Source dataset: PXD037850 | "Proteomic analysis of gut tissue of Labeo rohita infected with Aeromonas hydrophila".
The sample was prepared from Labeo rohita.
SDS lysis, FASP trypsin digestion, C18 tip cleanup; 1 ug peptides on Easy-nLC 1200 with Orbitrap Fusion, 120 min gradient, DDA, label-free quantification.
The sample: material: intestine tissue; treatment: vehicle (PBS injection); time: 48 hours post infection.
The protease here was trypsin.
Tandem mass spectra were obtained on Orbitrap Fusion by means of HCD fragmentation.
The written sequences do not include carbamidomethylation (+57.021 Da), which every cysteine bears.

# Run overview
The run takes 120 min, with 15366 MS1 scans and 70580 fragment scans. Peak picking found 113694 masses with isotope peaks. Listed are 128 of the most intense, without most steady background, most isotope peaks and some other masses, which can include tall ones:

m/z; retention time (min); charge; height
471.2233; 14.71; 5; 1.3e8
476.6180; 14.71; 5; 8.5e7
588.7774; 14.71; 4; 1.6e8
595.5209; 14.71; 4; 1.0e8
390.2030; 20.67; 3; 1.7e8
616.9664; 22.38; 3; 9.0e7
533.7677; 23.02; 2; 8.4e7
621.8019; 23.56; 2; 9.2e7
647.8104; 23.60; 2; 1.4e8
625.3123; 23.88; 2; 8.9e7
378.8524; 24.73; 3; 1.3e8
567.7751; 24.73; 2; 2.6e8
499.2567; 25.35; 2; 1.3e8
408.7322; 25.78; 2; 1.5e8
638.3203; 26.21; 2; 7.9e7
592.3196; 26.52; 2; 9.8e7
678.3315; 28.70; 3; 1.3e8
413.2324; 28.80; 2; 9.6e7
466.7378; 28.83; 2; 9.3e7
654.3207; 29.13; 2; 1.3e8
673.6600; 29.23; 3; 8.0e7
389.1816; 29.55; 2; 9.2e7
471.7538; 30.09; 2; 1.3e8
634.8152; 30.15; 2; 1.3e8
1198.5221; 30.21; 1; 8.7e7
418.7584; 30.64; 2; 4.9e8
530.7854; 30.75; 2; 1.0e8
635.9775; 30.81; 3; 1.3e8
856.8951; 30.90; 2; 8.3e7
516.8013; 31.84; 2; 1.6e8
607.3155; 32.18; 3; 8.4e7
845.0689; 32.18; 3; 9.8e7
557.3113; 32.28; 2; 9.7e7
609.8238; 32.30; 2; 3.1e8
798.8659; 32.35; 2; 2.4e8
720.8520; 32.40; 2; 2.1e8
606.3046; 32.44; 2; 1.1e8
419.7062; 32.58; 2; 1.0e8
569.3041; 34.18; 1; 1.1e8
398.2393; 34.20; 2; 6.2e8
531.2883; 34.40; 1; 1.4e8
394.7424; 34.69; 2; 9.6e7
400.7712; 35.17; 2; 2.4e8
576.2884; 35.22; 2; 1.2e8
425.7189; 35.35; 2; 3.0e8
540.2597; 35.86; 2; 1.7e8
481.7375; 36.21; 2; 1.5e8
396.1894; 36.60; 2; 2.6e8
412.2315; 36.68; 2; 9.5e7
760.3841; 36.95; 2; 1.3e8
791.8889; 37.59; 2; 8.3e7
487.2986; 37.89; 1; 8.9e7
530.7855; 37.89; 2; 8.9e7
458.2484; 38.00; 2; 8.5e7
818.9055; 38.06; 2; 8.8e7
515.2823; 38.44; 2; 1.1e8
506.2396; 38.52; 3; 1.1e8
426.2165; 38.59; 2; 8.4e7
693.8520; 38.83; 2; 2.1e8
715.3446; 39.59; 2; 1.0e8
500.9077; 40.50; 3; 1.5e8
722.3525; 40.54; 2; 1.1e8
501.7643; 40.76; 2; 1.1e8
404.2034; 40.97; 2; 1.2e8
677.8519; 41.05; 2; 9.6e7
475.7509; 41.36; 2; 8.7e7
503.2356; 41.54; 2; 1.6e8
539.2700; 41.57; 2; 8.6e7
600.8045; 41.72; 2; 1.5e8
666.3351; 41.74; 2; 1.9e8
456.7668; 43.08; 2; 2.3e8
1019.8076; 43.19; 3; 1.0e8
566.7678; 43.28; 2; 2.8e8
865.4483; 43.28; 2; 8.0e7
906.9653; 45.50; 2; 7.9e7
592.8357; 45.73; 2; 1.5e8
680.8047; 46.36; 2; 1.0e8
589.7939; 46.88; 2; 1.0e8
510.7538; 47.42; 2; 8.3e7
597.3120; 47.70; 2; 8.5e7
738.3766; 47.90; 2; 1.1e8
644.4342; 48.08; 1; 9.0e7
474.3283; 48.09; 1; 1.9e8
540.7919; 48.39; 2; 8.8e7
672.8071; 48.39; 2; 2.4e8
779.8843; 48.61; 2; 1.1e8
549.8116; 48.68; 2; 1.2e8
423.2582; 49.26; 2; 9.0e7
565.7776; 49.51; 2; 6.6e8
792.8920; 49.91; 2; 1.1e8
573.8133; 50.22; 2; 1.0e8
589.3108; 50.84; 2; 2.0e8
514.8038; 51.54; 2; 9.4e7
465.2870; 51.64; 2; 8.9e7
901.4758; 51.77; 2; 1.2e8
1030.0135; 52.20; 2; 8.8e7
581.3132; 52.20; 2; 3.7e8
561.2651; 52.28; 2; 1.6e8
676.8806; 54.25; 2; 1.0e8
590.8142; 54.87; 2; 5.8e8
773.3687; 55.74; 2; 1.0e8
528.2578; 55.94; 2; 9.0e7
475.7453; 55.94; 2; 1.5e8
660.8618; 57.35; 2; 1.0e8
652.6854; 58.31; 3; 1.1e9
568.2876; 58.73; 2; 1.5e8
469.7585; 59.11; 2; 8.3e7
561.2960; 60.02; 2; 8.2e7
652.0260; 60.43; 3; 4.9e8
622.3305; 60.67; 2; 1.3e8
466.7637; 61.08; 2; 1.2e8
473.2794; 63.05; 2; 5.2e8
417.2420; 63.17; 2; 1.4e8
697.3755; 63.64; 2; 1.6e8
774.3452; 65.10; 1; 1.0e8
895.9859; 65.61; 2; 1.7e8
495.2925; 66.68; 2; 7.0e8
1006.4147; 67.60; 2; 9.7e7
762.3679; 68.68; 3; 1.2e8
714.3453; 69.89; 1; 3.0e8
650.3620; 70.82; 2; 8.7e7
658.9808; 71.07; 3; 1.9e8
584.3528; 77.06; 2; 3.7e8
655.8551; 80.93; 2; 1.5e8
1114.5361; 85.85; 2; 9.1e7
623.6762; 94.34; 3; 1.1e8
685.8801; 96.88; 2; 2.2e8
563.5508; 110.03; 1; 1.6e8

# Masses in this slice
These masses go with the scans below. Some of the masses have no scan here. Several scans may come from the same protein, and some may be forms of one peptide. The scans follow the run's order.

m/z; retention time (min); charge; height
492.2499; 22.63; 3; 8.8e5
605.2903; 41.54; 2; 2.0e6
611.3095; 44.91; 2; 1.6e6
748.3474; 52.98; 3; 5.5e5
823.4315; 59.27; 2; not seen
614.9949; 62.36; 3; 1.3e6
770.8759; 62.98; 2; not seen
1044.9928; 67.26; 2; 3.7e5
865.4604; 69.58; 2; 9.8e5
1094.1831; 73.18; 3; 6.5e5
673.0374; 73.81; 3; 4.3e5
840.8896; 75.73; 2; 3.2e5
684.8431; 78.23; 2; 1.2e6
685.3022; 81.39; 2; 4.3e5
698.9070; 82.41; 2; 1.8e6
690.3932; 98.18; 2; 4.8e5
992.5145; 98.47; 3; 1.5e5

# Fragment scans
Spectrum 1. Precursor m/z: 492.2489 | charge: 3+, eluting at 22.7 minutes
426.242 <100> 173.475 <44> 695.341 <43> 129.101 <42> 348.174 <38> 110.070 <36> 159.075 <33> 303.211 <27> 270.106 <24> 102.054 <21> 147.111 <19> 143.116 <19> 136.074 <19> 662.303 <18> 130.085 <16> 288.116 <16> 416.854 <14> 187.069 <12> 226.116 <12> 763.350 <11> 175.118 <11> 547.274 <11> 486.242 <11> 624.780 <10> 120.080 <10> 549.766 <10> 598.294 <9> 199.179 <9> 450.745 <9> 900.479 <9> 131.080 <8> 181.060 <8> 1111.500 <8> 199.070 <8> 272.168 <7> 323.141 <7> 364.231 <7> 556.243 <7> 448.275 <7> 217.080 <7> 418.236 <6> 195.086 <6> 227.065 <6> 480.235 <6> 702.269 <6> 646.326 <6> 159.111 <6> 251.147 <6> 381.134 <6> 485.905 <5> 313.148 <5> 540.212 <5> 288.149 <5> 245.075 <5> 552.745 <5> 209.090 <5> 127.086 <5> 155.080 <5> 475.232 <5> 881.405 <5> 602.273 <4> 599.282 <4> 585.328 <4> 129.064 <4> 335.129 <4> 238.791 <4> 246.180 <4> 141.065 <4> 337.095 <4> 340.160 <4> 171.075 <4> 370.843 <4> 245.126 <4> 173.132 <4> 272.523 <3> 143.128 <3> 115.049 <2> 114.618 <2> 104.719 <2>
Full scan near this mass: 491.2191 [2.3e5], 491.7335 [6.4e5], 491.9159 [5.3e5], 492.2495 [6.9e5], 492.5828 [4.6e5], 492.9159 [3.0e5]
Fragment annotation: y1 (175.118) | y2 (303.211) | y3 (418.236) | y4 (547.274) | y5 (662.303) | y6 (763.350) | y10 (1111.500) | y10++ (556.243) | y11++ (624.780) | y11+++ (416.854) | b3 (364.231) | y5-NH3++ (323.141) | a2 (199.179) | prec-H2O+++ (486.242) | imm(E) (102.054) | imm(H) (110.070) | imm(Y) (136.074)
Putative IDs:
1. IIHGAGYTDEDKR, probability 0.99
From: Guanine nucleotide-binding protein subunit alpha (ROHU_024906, A0A498MM44)
Probably co-isolated: TGEPGDPGPR [z=2] - b2 (159.075) | y2 (272.168) | b3 (288.116) | y4 (426.242) | y7 (695.341) | y9 (881.405)

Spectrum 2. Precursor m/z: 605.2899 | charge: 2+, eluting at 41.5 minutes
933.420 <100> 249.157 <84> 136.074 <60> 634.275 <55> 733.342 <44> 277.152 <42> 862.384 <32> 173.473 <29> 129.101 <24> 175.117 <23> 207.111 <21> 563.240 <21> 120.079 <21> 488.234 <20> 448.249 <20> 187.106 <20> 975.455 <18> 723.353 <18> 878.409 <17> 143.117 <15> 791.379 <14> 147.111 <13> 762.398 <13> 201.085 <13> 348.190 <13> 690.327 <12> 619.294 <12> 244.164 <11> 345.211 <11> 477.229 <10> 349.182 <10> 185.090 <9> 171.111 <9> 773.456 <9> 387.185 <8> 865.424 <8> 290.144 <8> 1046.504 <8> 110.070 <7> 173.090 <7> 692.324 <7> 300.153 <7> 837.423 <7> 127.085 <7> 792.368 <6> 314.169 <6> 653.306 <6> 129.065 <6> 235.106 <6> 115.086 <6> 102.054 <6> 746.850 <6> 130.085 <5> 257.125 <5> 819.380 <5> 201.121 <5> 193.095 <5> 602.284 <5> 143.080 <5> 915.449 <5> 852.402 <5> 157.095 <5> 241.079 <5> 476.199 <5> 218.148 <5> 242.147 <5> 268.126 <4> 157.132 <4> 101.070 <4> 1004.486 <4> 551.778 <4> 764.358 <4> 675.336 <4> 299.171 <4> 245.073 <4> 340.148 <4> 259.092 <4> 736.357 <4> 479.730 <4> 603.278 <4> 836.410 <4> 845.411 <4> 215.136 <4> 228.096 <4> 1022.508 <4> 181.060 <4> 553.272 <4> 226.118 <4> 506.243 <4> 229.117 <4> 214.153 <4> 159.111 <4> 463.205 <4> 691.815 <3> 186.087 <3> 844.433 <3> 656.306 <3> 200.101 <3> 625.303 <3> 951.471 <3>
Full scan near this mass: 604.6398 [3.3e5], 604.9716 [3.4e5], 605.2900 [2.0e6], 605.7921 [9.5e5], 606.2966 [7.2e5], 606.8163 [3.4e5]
Fragment annotation: y1 (175.117) | y2 (290.144) | y5 (563.240) | y6 (634.275) | y7 (733.342) | y8 (862.384) | y9 (933.420) | y10 (1046.504) | b2 (277.152) | b3 (348.190) | b4 (477.229) | b8 (791.379) | a2 (249.157) | internal VA-CO (143.117) | internal VA (171.111) | internal AE-CO (173.090) | internal AE (201.085) | internal EV-CO (201.121) | internal EV (229.117) | internal ED (245.073) | internal AEV (300.153) | internal LAE (314.169) | internal EVAS (387.185) | imm(E) (102.054) | imm(Y) (136.074)
Putative IDs:
1. YLAEVASGEDR, probability 0.99
From: 14-3-3 zeta delta-like protein (ROHU_012407, A0A498MCA2)

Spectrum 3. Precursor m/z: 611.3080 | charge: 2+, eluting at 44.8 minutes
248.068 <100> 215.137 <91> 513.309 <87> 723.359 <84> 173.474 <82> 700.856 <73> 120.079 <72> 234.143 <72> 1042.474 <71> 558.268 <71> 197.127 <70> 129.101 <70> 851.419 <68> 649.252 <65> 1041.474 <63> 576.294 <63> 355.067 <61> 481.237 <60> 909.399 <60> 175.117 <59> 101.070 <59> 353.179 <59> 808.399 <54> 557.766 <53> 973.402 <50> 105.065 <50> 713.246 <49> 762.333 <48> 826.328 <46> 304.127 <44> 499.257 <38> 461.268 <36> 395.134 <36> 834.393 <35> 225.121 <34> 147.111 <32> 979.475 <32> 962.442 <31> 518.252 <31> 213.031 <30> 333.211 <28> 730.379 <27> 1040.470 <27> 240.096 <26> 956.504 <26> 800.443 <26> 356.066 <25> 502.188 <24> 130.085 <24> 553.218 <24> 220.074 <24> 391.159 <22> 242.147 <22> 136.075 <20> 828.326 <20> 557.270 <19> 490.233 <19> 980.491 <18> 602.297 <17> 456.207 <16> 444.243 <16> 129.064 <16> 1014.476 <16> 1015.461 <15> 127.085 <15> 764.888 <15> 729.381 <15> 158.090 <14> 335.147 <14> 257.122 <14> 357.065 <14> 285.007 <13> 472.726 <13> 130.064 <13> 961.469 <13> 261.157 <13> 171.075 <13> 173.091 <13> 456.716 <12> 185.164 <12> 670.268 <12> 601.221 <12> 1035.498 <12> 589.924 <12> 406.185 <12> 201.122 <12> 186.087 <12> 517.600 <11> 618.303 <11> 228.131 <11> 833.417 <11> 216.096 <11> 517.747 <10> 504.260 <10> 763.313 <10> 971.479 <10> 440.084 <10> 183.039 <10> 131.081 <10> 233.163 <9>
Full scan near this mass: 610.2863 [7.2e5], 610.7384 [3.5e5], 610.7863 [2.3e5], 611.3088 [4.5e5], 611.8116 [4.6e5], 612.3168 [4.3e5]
Fragment annotation: y1 (147.111) | y2 (234.143) | y3 (333.211) | y4 (461.268) | y5 (576.294) | y6 (723.359) | y7 (851.419) | y8 (979.475) | y1-H2O (129.101) | y1-NH3 (130.085) | y4-NH3 (444.243) | y7-NH3 (834.393) | y8-H2O (961.469) | y8-NH3 (962.442) | b2-H2O (225.121) | b3-H2O (353.179) | b4-H2O (481.237) | a2 (215.137) | prec-H2O++ (602.297) | internal QFD (391.159) | imm(Q) (101.070) | imm(F) (120.079)
Putative IDs:
1. ELQQFDQVSK, probability 0.99
From: NADH dehydrogenase [ubiquinone] 1 beta subcomplex subunit 10 (H4Q32_010471, A0ABQ8MUR4)

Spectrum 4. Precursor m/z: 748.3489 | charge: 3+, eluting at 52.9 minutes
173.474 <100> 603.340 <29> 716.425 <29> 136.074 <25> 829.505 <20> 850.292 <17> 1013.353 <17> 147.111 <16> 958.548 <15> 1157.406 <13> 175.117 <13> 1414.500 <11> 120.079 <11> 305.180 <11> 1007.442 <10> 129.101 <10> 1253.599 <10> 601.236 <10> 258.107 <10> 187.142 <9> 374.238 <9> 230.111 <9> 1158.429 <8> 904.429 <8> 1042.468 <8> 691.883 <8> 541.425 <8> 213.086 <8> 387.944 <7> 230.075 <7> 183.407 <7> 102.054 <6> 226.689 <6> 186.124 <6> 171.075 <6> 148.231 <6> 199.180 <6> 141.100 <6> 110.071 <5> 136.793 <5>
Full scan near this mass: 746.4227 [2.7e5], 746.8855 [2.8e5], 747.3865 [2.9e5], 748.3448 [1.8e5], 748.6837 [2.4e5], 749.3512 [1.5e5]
Fragment annotation: y1 (147.111) | y3 (374.238) | y5 (603.340) | y6 (716.425) | y7 (829.505) | y8 (958.548) | b7 (850.292) | b8 (1013.353) | b10 (1157.406) | b12 (1414.500) | y1-H2O (129.101) | imm(E) (102.054) | imm(Y) (136.074)
Putative IDs:
1. DRCEDSSYSGQELITQQVK, probability 0.99
From: Uncharacterized protein (ROHU_010637, A0A498LUS7)

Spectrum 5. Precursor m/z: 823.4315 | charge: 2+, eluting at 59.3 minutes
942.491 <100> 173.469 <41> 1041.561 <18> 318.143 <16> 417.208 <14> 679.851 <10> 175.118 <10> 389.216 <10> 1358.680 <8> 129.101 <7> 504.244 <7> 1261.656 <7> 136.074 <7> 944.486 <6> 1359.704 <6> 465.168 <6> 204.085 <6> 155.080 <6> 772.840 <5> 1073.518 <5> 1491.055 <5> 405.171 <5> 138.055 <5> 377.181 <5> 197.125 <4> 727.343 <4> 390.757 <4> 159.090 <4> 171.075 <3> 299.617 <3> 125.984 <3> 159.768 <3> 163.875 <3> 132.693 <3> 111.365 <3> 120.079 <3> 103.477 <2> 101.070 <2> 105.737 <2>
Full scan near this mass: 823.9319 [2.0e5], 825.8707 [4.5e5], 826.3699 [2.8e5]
Fragment annotation: y1 (175.118) | y8 (942.491) | y9 (1041.561) | y11 (1261.656) | y12++ (679.851) | b13 (1358.680) | internal PG (155.080) | internal VP (197.125) | internal PGY (318.143) | internal SPGY (405.171) | internal PGYV (417.208) | imm(Q) (101.070) | imm(Y) (136.074)
Putative IDs:
1. ISSPGYVPSQQDVLR, probability 0.90
From: Guanine nucleotide-binding protein subunit alpha (ROHU_024906, A0A498MM44)

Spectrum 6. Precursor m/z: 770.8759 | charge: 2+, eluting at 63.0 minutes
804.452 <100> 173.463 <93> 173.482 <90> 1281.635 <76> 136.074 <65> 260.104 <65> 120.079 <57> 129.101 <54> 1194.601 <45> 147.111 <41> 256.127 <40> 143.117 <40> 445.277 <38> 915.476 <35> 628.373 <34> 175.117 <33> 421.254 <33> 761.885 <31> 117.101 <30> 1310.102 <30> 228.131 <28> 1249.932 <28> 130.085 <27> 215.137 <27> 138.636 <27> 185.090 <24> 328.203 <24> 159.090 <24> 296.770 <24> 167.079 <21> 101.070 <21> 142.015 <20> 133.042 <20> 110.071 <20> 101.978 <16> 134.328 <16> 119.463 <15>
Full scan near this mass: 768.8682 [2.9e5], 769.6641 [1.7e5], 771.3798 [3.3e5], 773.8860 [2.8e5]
Fragment annotation: y1 (147.111) | y4 (445.277) | y7 (804.452) | y10 (1194.601) | y11 (1281.635) | b2 (260.104) | y1-H2O (129.101) | y1-NH3 (130.085) | y8-NH3 (915.476) | imm(Q) (101.070) | imm(F) (120.079) | imm(C(cam)) (133.042) | imm(Y) (136.074)
Putative IDs:
1. VCSFDQPYVNAIK, probability 0.90
From: Guanine nucleotide-binding protein subunit alpha (ROHU_024906, A0A498MM44)

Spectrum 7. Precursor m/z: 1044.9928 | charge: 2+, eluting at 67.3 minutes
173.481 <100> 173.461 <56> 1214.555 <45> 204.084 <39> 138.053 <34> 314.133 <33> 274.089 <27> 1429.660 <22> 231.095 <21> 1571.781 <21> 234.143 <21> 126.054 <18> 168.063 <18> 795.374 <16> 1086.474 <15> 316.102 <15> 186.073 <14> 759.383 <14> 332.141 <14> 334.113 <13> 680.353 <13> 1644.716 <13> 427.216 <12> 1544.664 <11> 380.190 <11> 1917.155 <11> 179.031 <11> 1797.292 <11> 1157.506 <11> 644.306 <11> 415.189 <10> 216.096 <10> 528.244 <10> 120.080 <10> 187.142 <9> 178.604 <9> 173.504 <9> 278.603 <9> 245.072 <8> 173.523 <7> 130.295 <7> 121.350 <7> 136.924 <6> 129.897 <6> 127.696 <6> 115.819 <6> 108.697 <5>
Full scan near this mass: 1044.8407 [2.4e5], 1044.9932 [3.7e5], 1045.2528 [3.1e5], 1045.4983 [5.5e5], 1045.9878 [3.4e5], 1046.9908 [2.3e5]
Fragment annotation: y2 (234.143) | y6 (680.353) | y7 (795.374) | y11 (1214.555) | y13 (1429.660) | y15 (1644.716) | b2 (231.095) | b3 (332.141) | b3-H2O (314.133) | b4-H2O (427.216) | imm(F) (120.080)
Putative IDs:
1. TETITNSQGAYQDAFDISK, probability 0.90
From: 14-3-3 zeta delta-like protein (ROHU_012407, A0A498MCA2)

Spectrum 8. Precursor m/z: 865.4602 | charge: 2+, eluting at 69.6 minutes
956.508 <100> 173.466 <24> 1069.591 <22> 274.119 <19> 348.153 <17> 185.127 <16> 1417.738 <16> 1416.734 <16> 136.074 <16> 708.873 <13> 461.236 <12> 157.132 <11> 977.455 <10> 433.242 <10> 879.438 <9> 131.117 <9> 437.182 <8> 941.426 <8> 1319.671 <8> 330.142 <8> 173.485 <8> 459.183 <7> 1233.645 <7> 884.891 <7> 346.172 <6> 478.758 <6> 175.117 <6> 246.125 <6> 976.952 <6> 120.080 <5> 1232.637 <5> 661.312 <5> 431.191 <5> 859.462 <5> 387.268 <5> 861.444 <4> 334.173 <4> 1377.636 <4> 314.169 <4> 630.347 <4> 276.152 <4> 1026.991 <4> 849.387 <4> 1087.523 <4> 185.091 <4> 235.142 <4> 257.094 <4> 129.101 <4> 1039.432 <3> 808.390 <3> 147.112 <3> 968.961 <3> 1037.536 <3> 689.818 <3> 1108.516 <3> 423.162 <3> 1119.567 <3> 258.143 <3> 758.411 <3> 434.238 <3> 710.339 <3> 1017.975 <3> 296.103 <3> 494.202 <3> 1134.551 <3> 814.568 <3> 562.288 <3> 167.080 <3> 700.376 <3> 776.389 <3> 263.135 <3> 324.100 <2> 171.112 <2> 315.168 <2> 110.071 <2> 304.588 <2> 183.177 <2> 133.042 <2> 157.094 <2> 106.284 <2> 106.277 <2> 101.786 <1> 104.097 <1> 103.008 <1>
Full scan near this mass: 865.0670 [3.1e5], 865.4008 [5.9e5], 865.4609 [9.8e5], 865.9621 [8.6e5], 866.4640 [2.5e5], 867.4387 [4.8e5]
Fragment annotation: y1 (175.117) | y3 (387.268) | y5 (630.347) | y6 (758.411) | y7 (859.462) | y8 (956.508) | y8++ (478.758) | y9 (1069.591) | y11 (1319.671) | y12 (1416.734) | y12++ (708.873) | b2 (185.127) | b3 (314.169) | b6 (661.312) | a2 (157.132) | internal PS-H2O (167.080) | internal PS (185.091) | internal PSY-H2O (330.142) | internal PSY (348.153) | internal PSYL (461.236) | imm(Y) (136.074) | y12 13C (1417.738)
Putative IDs:
1. IAEPSYLPTQQDVLR, probability 0.99
From: a variant or close relative of Guanine nucleotide-binding protein subunit alpha (ROHU_024906, A0A498MM44)

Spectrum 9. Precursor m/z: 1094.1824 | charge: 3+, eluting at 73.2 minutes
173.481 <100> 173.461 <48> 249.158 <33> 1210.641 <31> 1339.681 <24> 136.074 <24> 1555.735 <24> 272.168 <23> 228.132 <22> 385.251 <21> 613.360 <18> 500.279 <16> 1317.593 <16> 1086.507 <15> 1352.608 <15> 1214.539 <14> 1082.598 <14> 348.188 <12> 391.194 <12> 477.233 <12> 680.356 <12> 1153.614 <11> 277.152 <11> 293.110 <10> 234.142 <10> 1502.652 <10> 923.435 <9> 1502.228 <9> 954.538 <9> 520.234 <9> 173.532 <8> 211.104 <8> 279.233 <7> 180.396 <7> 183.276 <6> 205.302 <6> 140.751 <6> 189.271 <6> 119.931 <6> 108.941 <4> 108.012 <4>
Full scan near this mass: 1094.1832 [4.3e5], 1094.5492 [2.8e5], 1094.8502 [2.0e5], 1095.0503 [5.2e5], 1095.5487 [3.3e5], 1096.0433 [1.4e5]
Fragment annotation: y2 (234.142) | y6 (680.356) | y8 (923.435) | y9 (1086.507) | y25++ (1352.608) | b2 (277.152) | b3 (348.188) | b4 (477.233) | a2 (249.158) | imm(Y) (136.074)
Putative IDs:
1. YLAEVASGEDRTETITNSQGAYQDAFDISK isolated at M+1, probability 0.90
From: 14-3-3 zeta delta-like protein (ROHU_012407, A0A498MCA2)

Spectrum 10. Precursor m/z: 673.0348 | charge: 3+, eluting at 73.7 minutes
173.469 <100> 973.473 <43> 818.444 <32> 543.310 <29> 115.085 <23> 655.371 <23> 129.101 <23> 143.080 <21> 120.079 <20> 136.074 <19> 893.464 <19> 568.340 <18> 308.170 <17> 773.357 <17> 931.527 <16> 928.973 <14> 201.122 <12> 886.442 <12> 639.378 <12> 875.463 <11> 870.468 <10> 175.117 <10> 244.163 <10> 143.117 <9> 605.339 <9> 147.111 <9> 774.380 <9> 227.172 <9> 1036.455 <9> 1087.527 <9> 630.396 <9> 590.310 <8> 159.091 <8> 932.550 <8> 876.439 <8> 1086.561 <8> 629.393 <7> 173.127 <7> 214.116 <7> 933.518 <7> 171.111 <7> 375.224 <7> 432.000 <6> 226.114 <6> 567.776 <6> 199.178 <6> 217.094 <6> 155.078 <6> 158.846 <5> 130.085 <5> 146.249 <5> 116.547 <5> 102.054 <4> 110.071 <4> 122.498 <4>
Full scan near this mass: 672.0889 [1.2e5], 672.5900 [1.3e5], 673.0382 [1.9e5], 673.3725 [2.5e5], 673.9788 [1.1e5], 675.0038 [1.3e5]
Fragment annotation: y1 (147.111) | y3 (375.224) | y5 (543.310) | y7 (773.357) | y8 (886.442) | y9 (973.473) | y10 (1086.561) | b3 (308.170) | b6 (605.339) | b8 (818.444) | b9 (931.527) | y1-H2O (129.101) | y1-NH3 (130.085) | imm(E) (102.054) | imm(H) (110.071)
Putative IDs:
1. AHVPVTVNLLSIDDPAVEK, probability 0.99
From: Alanyl-tRNA editing Aarsd1 (ROHU_029733, A0A498LUG3)

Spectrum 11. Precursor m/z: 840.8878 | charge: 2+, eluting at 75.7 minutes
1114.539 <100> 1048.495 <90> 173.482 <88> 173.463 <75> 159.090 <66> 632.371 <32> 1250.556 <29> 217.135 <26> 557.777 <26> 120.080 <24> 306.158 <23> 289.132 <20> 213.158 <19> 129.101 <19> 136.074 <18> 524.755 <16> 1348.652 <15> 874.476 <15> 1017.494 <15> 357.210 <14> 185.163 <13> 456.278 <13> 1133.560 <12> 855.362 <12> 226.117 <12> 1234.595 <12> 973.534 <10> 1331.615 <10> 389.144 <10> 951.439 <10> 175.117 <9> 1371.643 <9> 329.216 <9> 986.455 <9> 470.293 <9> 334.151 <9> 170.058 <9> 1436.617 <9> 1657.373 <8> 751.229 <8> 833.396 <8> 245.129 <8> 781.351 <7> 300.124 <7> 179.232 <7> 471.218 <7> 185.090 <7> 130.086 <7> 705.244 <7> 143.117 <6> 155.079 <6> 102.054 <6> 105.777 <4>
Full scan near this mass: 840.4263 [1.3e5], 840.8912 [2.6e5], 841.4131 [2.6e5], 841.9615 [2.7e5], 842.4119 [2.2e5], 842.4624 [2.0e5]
Fragment annotation: y1 (175.117) | y6 (781.351) | y8 (951.439) | y9 (1048.495) | y9++ (524.755) | y11 (1250.556) | y12 (1436.617) | b2 (245.129) | a2 (217.135) | internal WSD (389.144) | imm(E) (102.054) | imm(Y) (136.074) | imm(W) (159.090)
Putative IDs:
1. MLWSDPGIQEAYDR, probability 0.90
From: a variant or close relative of Guanine nucleotide-binding protein subunit alpha (ROHU_024906, A0A498MM44)

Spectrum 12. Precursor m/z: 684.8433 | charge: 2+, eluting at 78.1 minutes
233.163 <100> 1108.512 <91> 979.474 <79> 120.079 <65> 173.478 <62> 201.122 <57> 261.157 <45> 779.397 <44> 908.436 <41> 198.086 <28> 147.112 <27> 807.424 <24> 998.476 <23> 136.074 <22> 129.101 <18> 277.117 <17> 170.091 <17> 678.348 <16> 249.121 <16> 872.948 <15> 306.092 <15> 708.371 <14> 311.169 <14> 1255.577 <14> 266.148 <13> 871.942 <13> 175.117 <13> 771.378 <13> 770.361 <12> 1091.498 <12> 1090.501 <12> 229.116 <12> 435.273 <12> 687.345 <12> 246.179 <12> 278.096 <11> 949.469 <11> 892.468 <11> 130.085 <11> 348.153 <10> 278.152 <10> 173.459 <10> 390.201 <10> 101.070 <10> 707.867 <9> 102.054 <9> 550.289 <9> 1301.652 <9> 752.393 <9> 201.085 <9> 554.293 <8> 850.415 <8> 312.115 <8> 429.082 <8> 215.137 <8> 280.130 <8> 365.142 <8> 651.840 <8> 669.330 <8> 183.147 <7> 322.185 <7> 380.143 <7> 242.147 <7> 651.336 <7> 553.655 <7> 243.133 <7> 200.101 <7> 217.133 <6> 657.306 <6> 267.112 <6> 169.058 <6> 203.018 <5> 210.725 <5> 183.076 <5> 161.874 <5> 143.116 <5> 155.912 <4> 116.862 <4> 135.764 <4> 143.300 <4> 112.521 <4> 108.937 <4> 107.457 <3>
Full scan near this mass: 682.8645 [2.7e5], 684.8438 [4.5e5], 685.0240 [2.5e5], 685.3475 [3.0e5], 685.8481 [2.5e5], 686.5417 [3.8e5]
Fragment annotation: y1 (175.117) | y2 (322.185) | y3 (435.273) | y4 (550.289) | y5 (678.348) | y6 (779.397) | y7 (908.436) | y8 (979.474) | y9 (1108.512) | y10 (1255.577) | b2 (261.157) | b3 (390.201) | y9-H2O (1090.501) | y9-NH3 (1091.498) | a2 (233.163) | internal EA-H2O (183.076) | internal EA (201.085) | internal DL-CO (201.122) | internal DL (229.116) | internal FE-CO (249.121) | internal FE (277.117) | internal FEA (348.153) | imm(Q) (101.070) | imm(E) (102.054) | imm(F) (120.079)
Putative IDs:
1. LFEAETQDLFR, probability 0.99
From: EH domain-containing 4-like protein (ROHU_024821, A0A498MHF3)

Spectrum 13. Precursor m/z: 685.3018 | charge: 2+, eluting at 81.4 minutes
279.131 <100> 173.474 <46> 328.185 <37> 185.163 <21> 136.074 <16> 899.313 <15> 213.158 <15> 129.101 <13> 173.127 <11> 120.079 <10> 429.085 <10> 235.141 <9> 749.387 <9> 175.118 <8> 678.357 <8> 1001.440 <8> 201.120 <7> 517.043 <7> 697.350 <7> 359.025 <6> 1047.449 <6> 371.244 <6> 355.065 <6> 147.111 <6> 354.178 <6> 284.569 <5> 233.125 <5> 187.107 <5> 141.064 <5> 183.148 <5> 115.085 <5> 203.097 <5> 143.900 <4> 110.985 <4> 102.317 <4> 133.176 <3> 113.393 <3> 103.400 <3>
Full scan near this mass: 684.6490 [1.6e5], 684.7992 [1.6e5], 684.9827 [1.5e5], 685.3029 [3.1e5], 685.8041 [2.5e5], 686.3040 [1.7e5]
Fragment annotation: none
Putative IDs: none found

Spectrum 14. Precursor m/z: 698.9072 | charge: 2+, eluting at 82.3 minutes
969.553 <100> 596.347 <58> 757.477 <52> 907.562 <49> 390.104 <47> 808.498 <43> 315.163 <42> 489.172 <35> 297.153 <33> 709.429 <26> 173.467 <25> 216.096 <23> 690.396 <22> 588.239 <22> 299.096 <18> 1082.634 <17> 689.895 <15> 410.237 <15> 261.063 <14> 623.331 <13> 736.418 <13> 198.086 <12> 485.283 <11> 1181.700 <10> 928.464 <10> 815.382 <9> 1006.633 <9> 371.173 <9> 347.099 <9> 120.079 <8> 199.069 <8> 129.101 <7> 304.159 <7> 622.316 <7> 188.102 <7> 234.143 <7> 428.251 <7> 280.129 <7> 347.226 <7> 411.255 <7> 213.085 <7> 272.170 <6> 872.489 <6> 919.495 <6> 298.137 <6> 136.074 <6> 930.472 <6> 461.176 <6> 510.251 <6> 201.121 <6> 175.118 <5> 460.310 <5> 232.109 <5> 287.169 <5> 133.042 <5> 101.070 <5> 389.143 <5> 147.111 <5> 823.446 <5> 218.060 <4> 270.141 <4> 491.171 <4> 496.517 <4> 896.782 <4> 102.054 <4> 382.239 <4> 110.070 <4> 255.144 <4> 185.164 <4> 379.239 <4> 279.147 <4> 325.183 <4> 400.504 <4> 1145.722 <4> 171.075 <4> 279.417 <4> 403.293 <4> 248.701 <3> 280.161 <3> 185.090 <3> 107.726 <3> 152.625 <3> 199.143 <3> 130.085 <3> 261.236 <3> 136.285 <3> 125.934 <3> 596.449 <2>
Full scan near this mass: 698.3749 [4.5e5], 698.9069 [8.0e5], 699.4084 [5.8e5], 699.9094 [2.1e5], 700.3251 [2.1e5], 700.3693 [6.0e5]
Fragment annotation: y1 (147.111) | y2 (234.143) | y3 (347.226) | y4 (460.310) | y7 (757.477) | y7++ (379.239) | y8 (872.489) | y9 (969.553) | y9++ (485.283) | y10 (1082.634) | y11 (1181.700) | b2 (216.096) | b3 (315.163) | b4 (428.251) | y1-H2O (129.101) | y1-NH3 (130.085) | b2-H2O (198.086) | b2-NH3 (199.069) | b3-H2O (297.153) | b3-NH3 (298.137) | b4-H2O (410.237) | b6-H2O (622.316) | a1 (101.070) | a2 (188.102) | a3 (287.169) | prec-H2O++ (689.895) | prec-NH3++ (690.396) | internal PS (185.090) | internal SL (201.121) | internal PD (213.085) | internal PSLI (411.255) | internal PDPSL (510.251) | internal PDPSLI (623.331)
Putative IDs:
1. QSVLPDPSLILSK, probability 0.99
From: NADH dehydrogenase [ubiquinone] 1 beta subcomplex subunit 10 (H4Q32_010471, A0ABQ8MUR4)

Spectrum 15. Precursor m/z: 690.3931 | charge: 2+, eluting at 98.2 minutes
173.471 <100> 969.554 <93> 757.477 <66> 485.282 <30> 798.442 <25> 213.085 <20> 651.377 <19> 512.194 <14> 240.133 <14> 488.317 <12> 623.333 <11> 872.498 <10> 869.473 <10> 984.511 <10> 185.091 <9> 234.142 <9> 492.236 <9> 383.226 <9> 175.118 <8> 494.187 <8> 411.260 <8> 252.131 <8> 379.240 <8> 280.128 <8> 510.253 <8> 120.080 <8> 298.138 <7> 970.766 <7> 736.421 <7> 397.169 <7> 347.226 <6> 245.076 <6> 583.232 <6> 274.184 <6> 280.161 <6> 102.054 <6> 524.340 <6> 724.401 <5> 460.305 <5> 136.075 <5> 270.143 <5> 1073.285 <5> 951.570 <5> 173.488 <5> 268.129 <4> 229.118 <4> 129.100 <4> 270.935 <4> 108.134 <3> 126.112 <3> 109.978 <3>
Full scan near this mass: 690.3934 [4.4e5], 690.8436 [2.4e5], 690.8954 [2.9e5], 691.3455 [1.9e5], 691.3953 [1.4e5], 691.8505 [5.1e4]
Relative to scan 14, this peptide measures about 17.03 Da lighter. Shared peaks include that scan's y2, y3, y4, y7, y7++, y8, y9 and y9++. Shifted by that mass: scan 14's b3 to 298.138.
Fragment annotation: y2 (234.142) | y3 (347.226) | y4 (460.305) | y7 (757.477) | y7++ (379.240) | y8 (872.498) | y9 (969.554) | y9++ (485.282) | b3 (298.138) | y1-H2O (129.100) | b3-H2O (280.128) | a3 (270.143) | internal PDPS (397.169) | internal PSLI (411.260) | internal PDPSL (510.253) | internal PSLIL (524.340) | internal PDPSLI (623.333)
Putative IDs:
1. (-17.03)-QSVLPDPSLILSK, probability 0.99
From: NADH dehydrogenase [ubiquinone] 1 beta subcomplex subunit 10 (H4Q32_010471, A0ABQ8MUR4)

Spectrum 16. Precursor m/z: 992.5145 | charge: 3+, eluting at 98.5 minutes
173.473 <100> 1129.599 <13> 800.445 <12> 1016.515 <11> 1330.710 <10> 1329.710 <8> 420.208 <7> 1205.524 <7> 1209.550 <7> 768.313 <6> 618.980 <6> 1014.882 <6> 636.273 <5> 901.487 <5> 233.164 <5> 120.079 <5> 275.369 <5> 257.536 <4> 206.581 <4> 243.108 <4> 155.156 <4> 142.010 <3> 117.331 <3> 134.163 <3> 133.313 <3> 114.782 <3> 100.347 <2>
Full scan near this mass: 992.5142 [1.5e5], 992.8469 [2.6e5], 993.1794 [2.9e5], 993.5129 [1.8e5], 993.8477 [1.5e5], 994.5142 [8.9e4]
Fragment annotation: y4 (420.208) | y8 (800.445) | y9 (901.487) | y10 (1016.515) | y11 (1129.599) | y13 (1329.710) | b5 (636.273) | b10 (1205.524) | a2 (233.164) | imm(F) (120.079) | y13 13C (1330.710)
Putative IDs:
1. FICSQMPNQVLQSISIIDTPGILSGEK, probability 0.90
From: EH domain-containing 4-like protein (ROHU_024821, A0A498MHF3)

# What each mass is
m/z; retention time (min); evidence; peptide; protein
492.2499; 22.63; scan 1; IIHGAGYTDEDKR; Guanine nucleotide-binding protein subunit alpha (A0A498MM44)
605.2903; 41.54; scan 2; YLAEVASGEDR; 14-3-3 zeta delta-like protein (A0A498MCA2)
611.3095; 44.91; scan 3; ELQQFDQVSK; NADH dehydrogenase [ubiquinone] 1 beta subcomplex subunit 10 (A0ABQ8MUR4)
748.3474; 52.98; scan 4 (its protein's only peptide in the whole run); DRCEDSSYSGQELITQQVK; Uncharacterized protein (A0A498LUS7) (rests on one peptide)
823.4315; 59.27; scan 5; ISSPGYVPSQQDVLR; Guanine nucleotide-binding protein subunit alpha (A0A498MM44)
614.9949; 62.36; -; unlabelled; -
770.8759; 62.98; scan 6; VCSFDQPYVNAIK; Guanine nucleotide-binding protein subunit alpha (A0A498MM44)
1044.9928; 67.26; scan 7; TETITNSQGAYQDAFDISK; 14-3-3 zeta delta-like protein (A0A498MCA2)
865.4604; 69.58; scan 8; IAEPSYLPTQQDVLR; a variant or close relative of Guanine nucleotide-binding protein subunit alpha (A0A498MM44)
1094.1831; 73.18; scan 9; YLAEVASGEDRTETITNSQGAYQDAFDISK isolated at M+1; 14-3-3 zeta delta-like protein (A0A498MCA2)
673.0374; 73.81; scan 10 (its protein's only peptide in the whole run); AHVPVTVNLLSIDDPAVEK; Alanyl-tRNA editing Aarsd1 (A0A498LUG3) (rests on one peptide)
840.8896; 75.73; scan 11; MLWSDPGIQEAYDR; a variant or close relative of Guanine nucleotide-binding protein subunit alpha (A0A498MM44)
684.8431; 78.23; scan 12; LFEAETQDLFR; EH domain-containing 4-like protein (A0A498MHF3)
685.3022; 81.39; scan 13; unlabelled; -
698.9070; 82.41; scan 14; QSVLPDPSLILSK; NADH dehydrogenase [ubiquinone] 1 beta subcomplex subunit 10 (A0ABQ8MUR4)
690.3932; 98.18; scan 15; (-17.03)-QSVLPDPSLILSK; NADH dehydrogenase [ubiquinone] 1 beta subcomplex subunit 10 (A0ABQ8MUR4)
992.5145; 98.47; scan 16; FICSQMPNQVLQSISIIDTPGILSGEK; EH domain-containing 4-like protein (A0A498MHF3)

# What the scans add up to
- Scans 1, 5, 6, 8 and 11: 5 peptides of Guanine nucleotide-binding protein subunit alpha (ROHU_024906, A0A498MM44) or of its close relatives.
- Scans 2, 7 and 9: 3 peptides of 14-3-3 zeta delta-like protein (ROHU_012407, A0A498MCA2). These scans cover residues 128-157 of its 245 residues.
- Scans 3, 14 and 15: 2 peptides of NADH dehydrogenase [ubiquinone] 1 beta subcomplex subunit 10 (H4Q32_010471, A0ABQ8MUR4). These scans cover residues 24-36 and 129-138 of its 171 residues.
- Scans 12 and 16: 2 peptides of EH domain-containing 4-like protein (ROHU_024821, A0A498MHF3). These scans cover residues 120-146 and 254-264 of its 529 residues.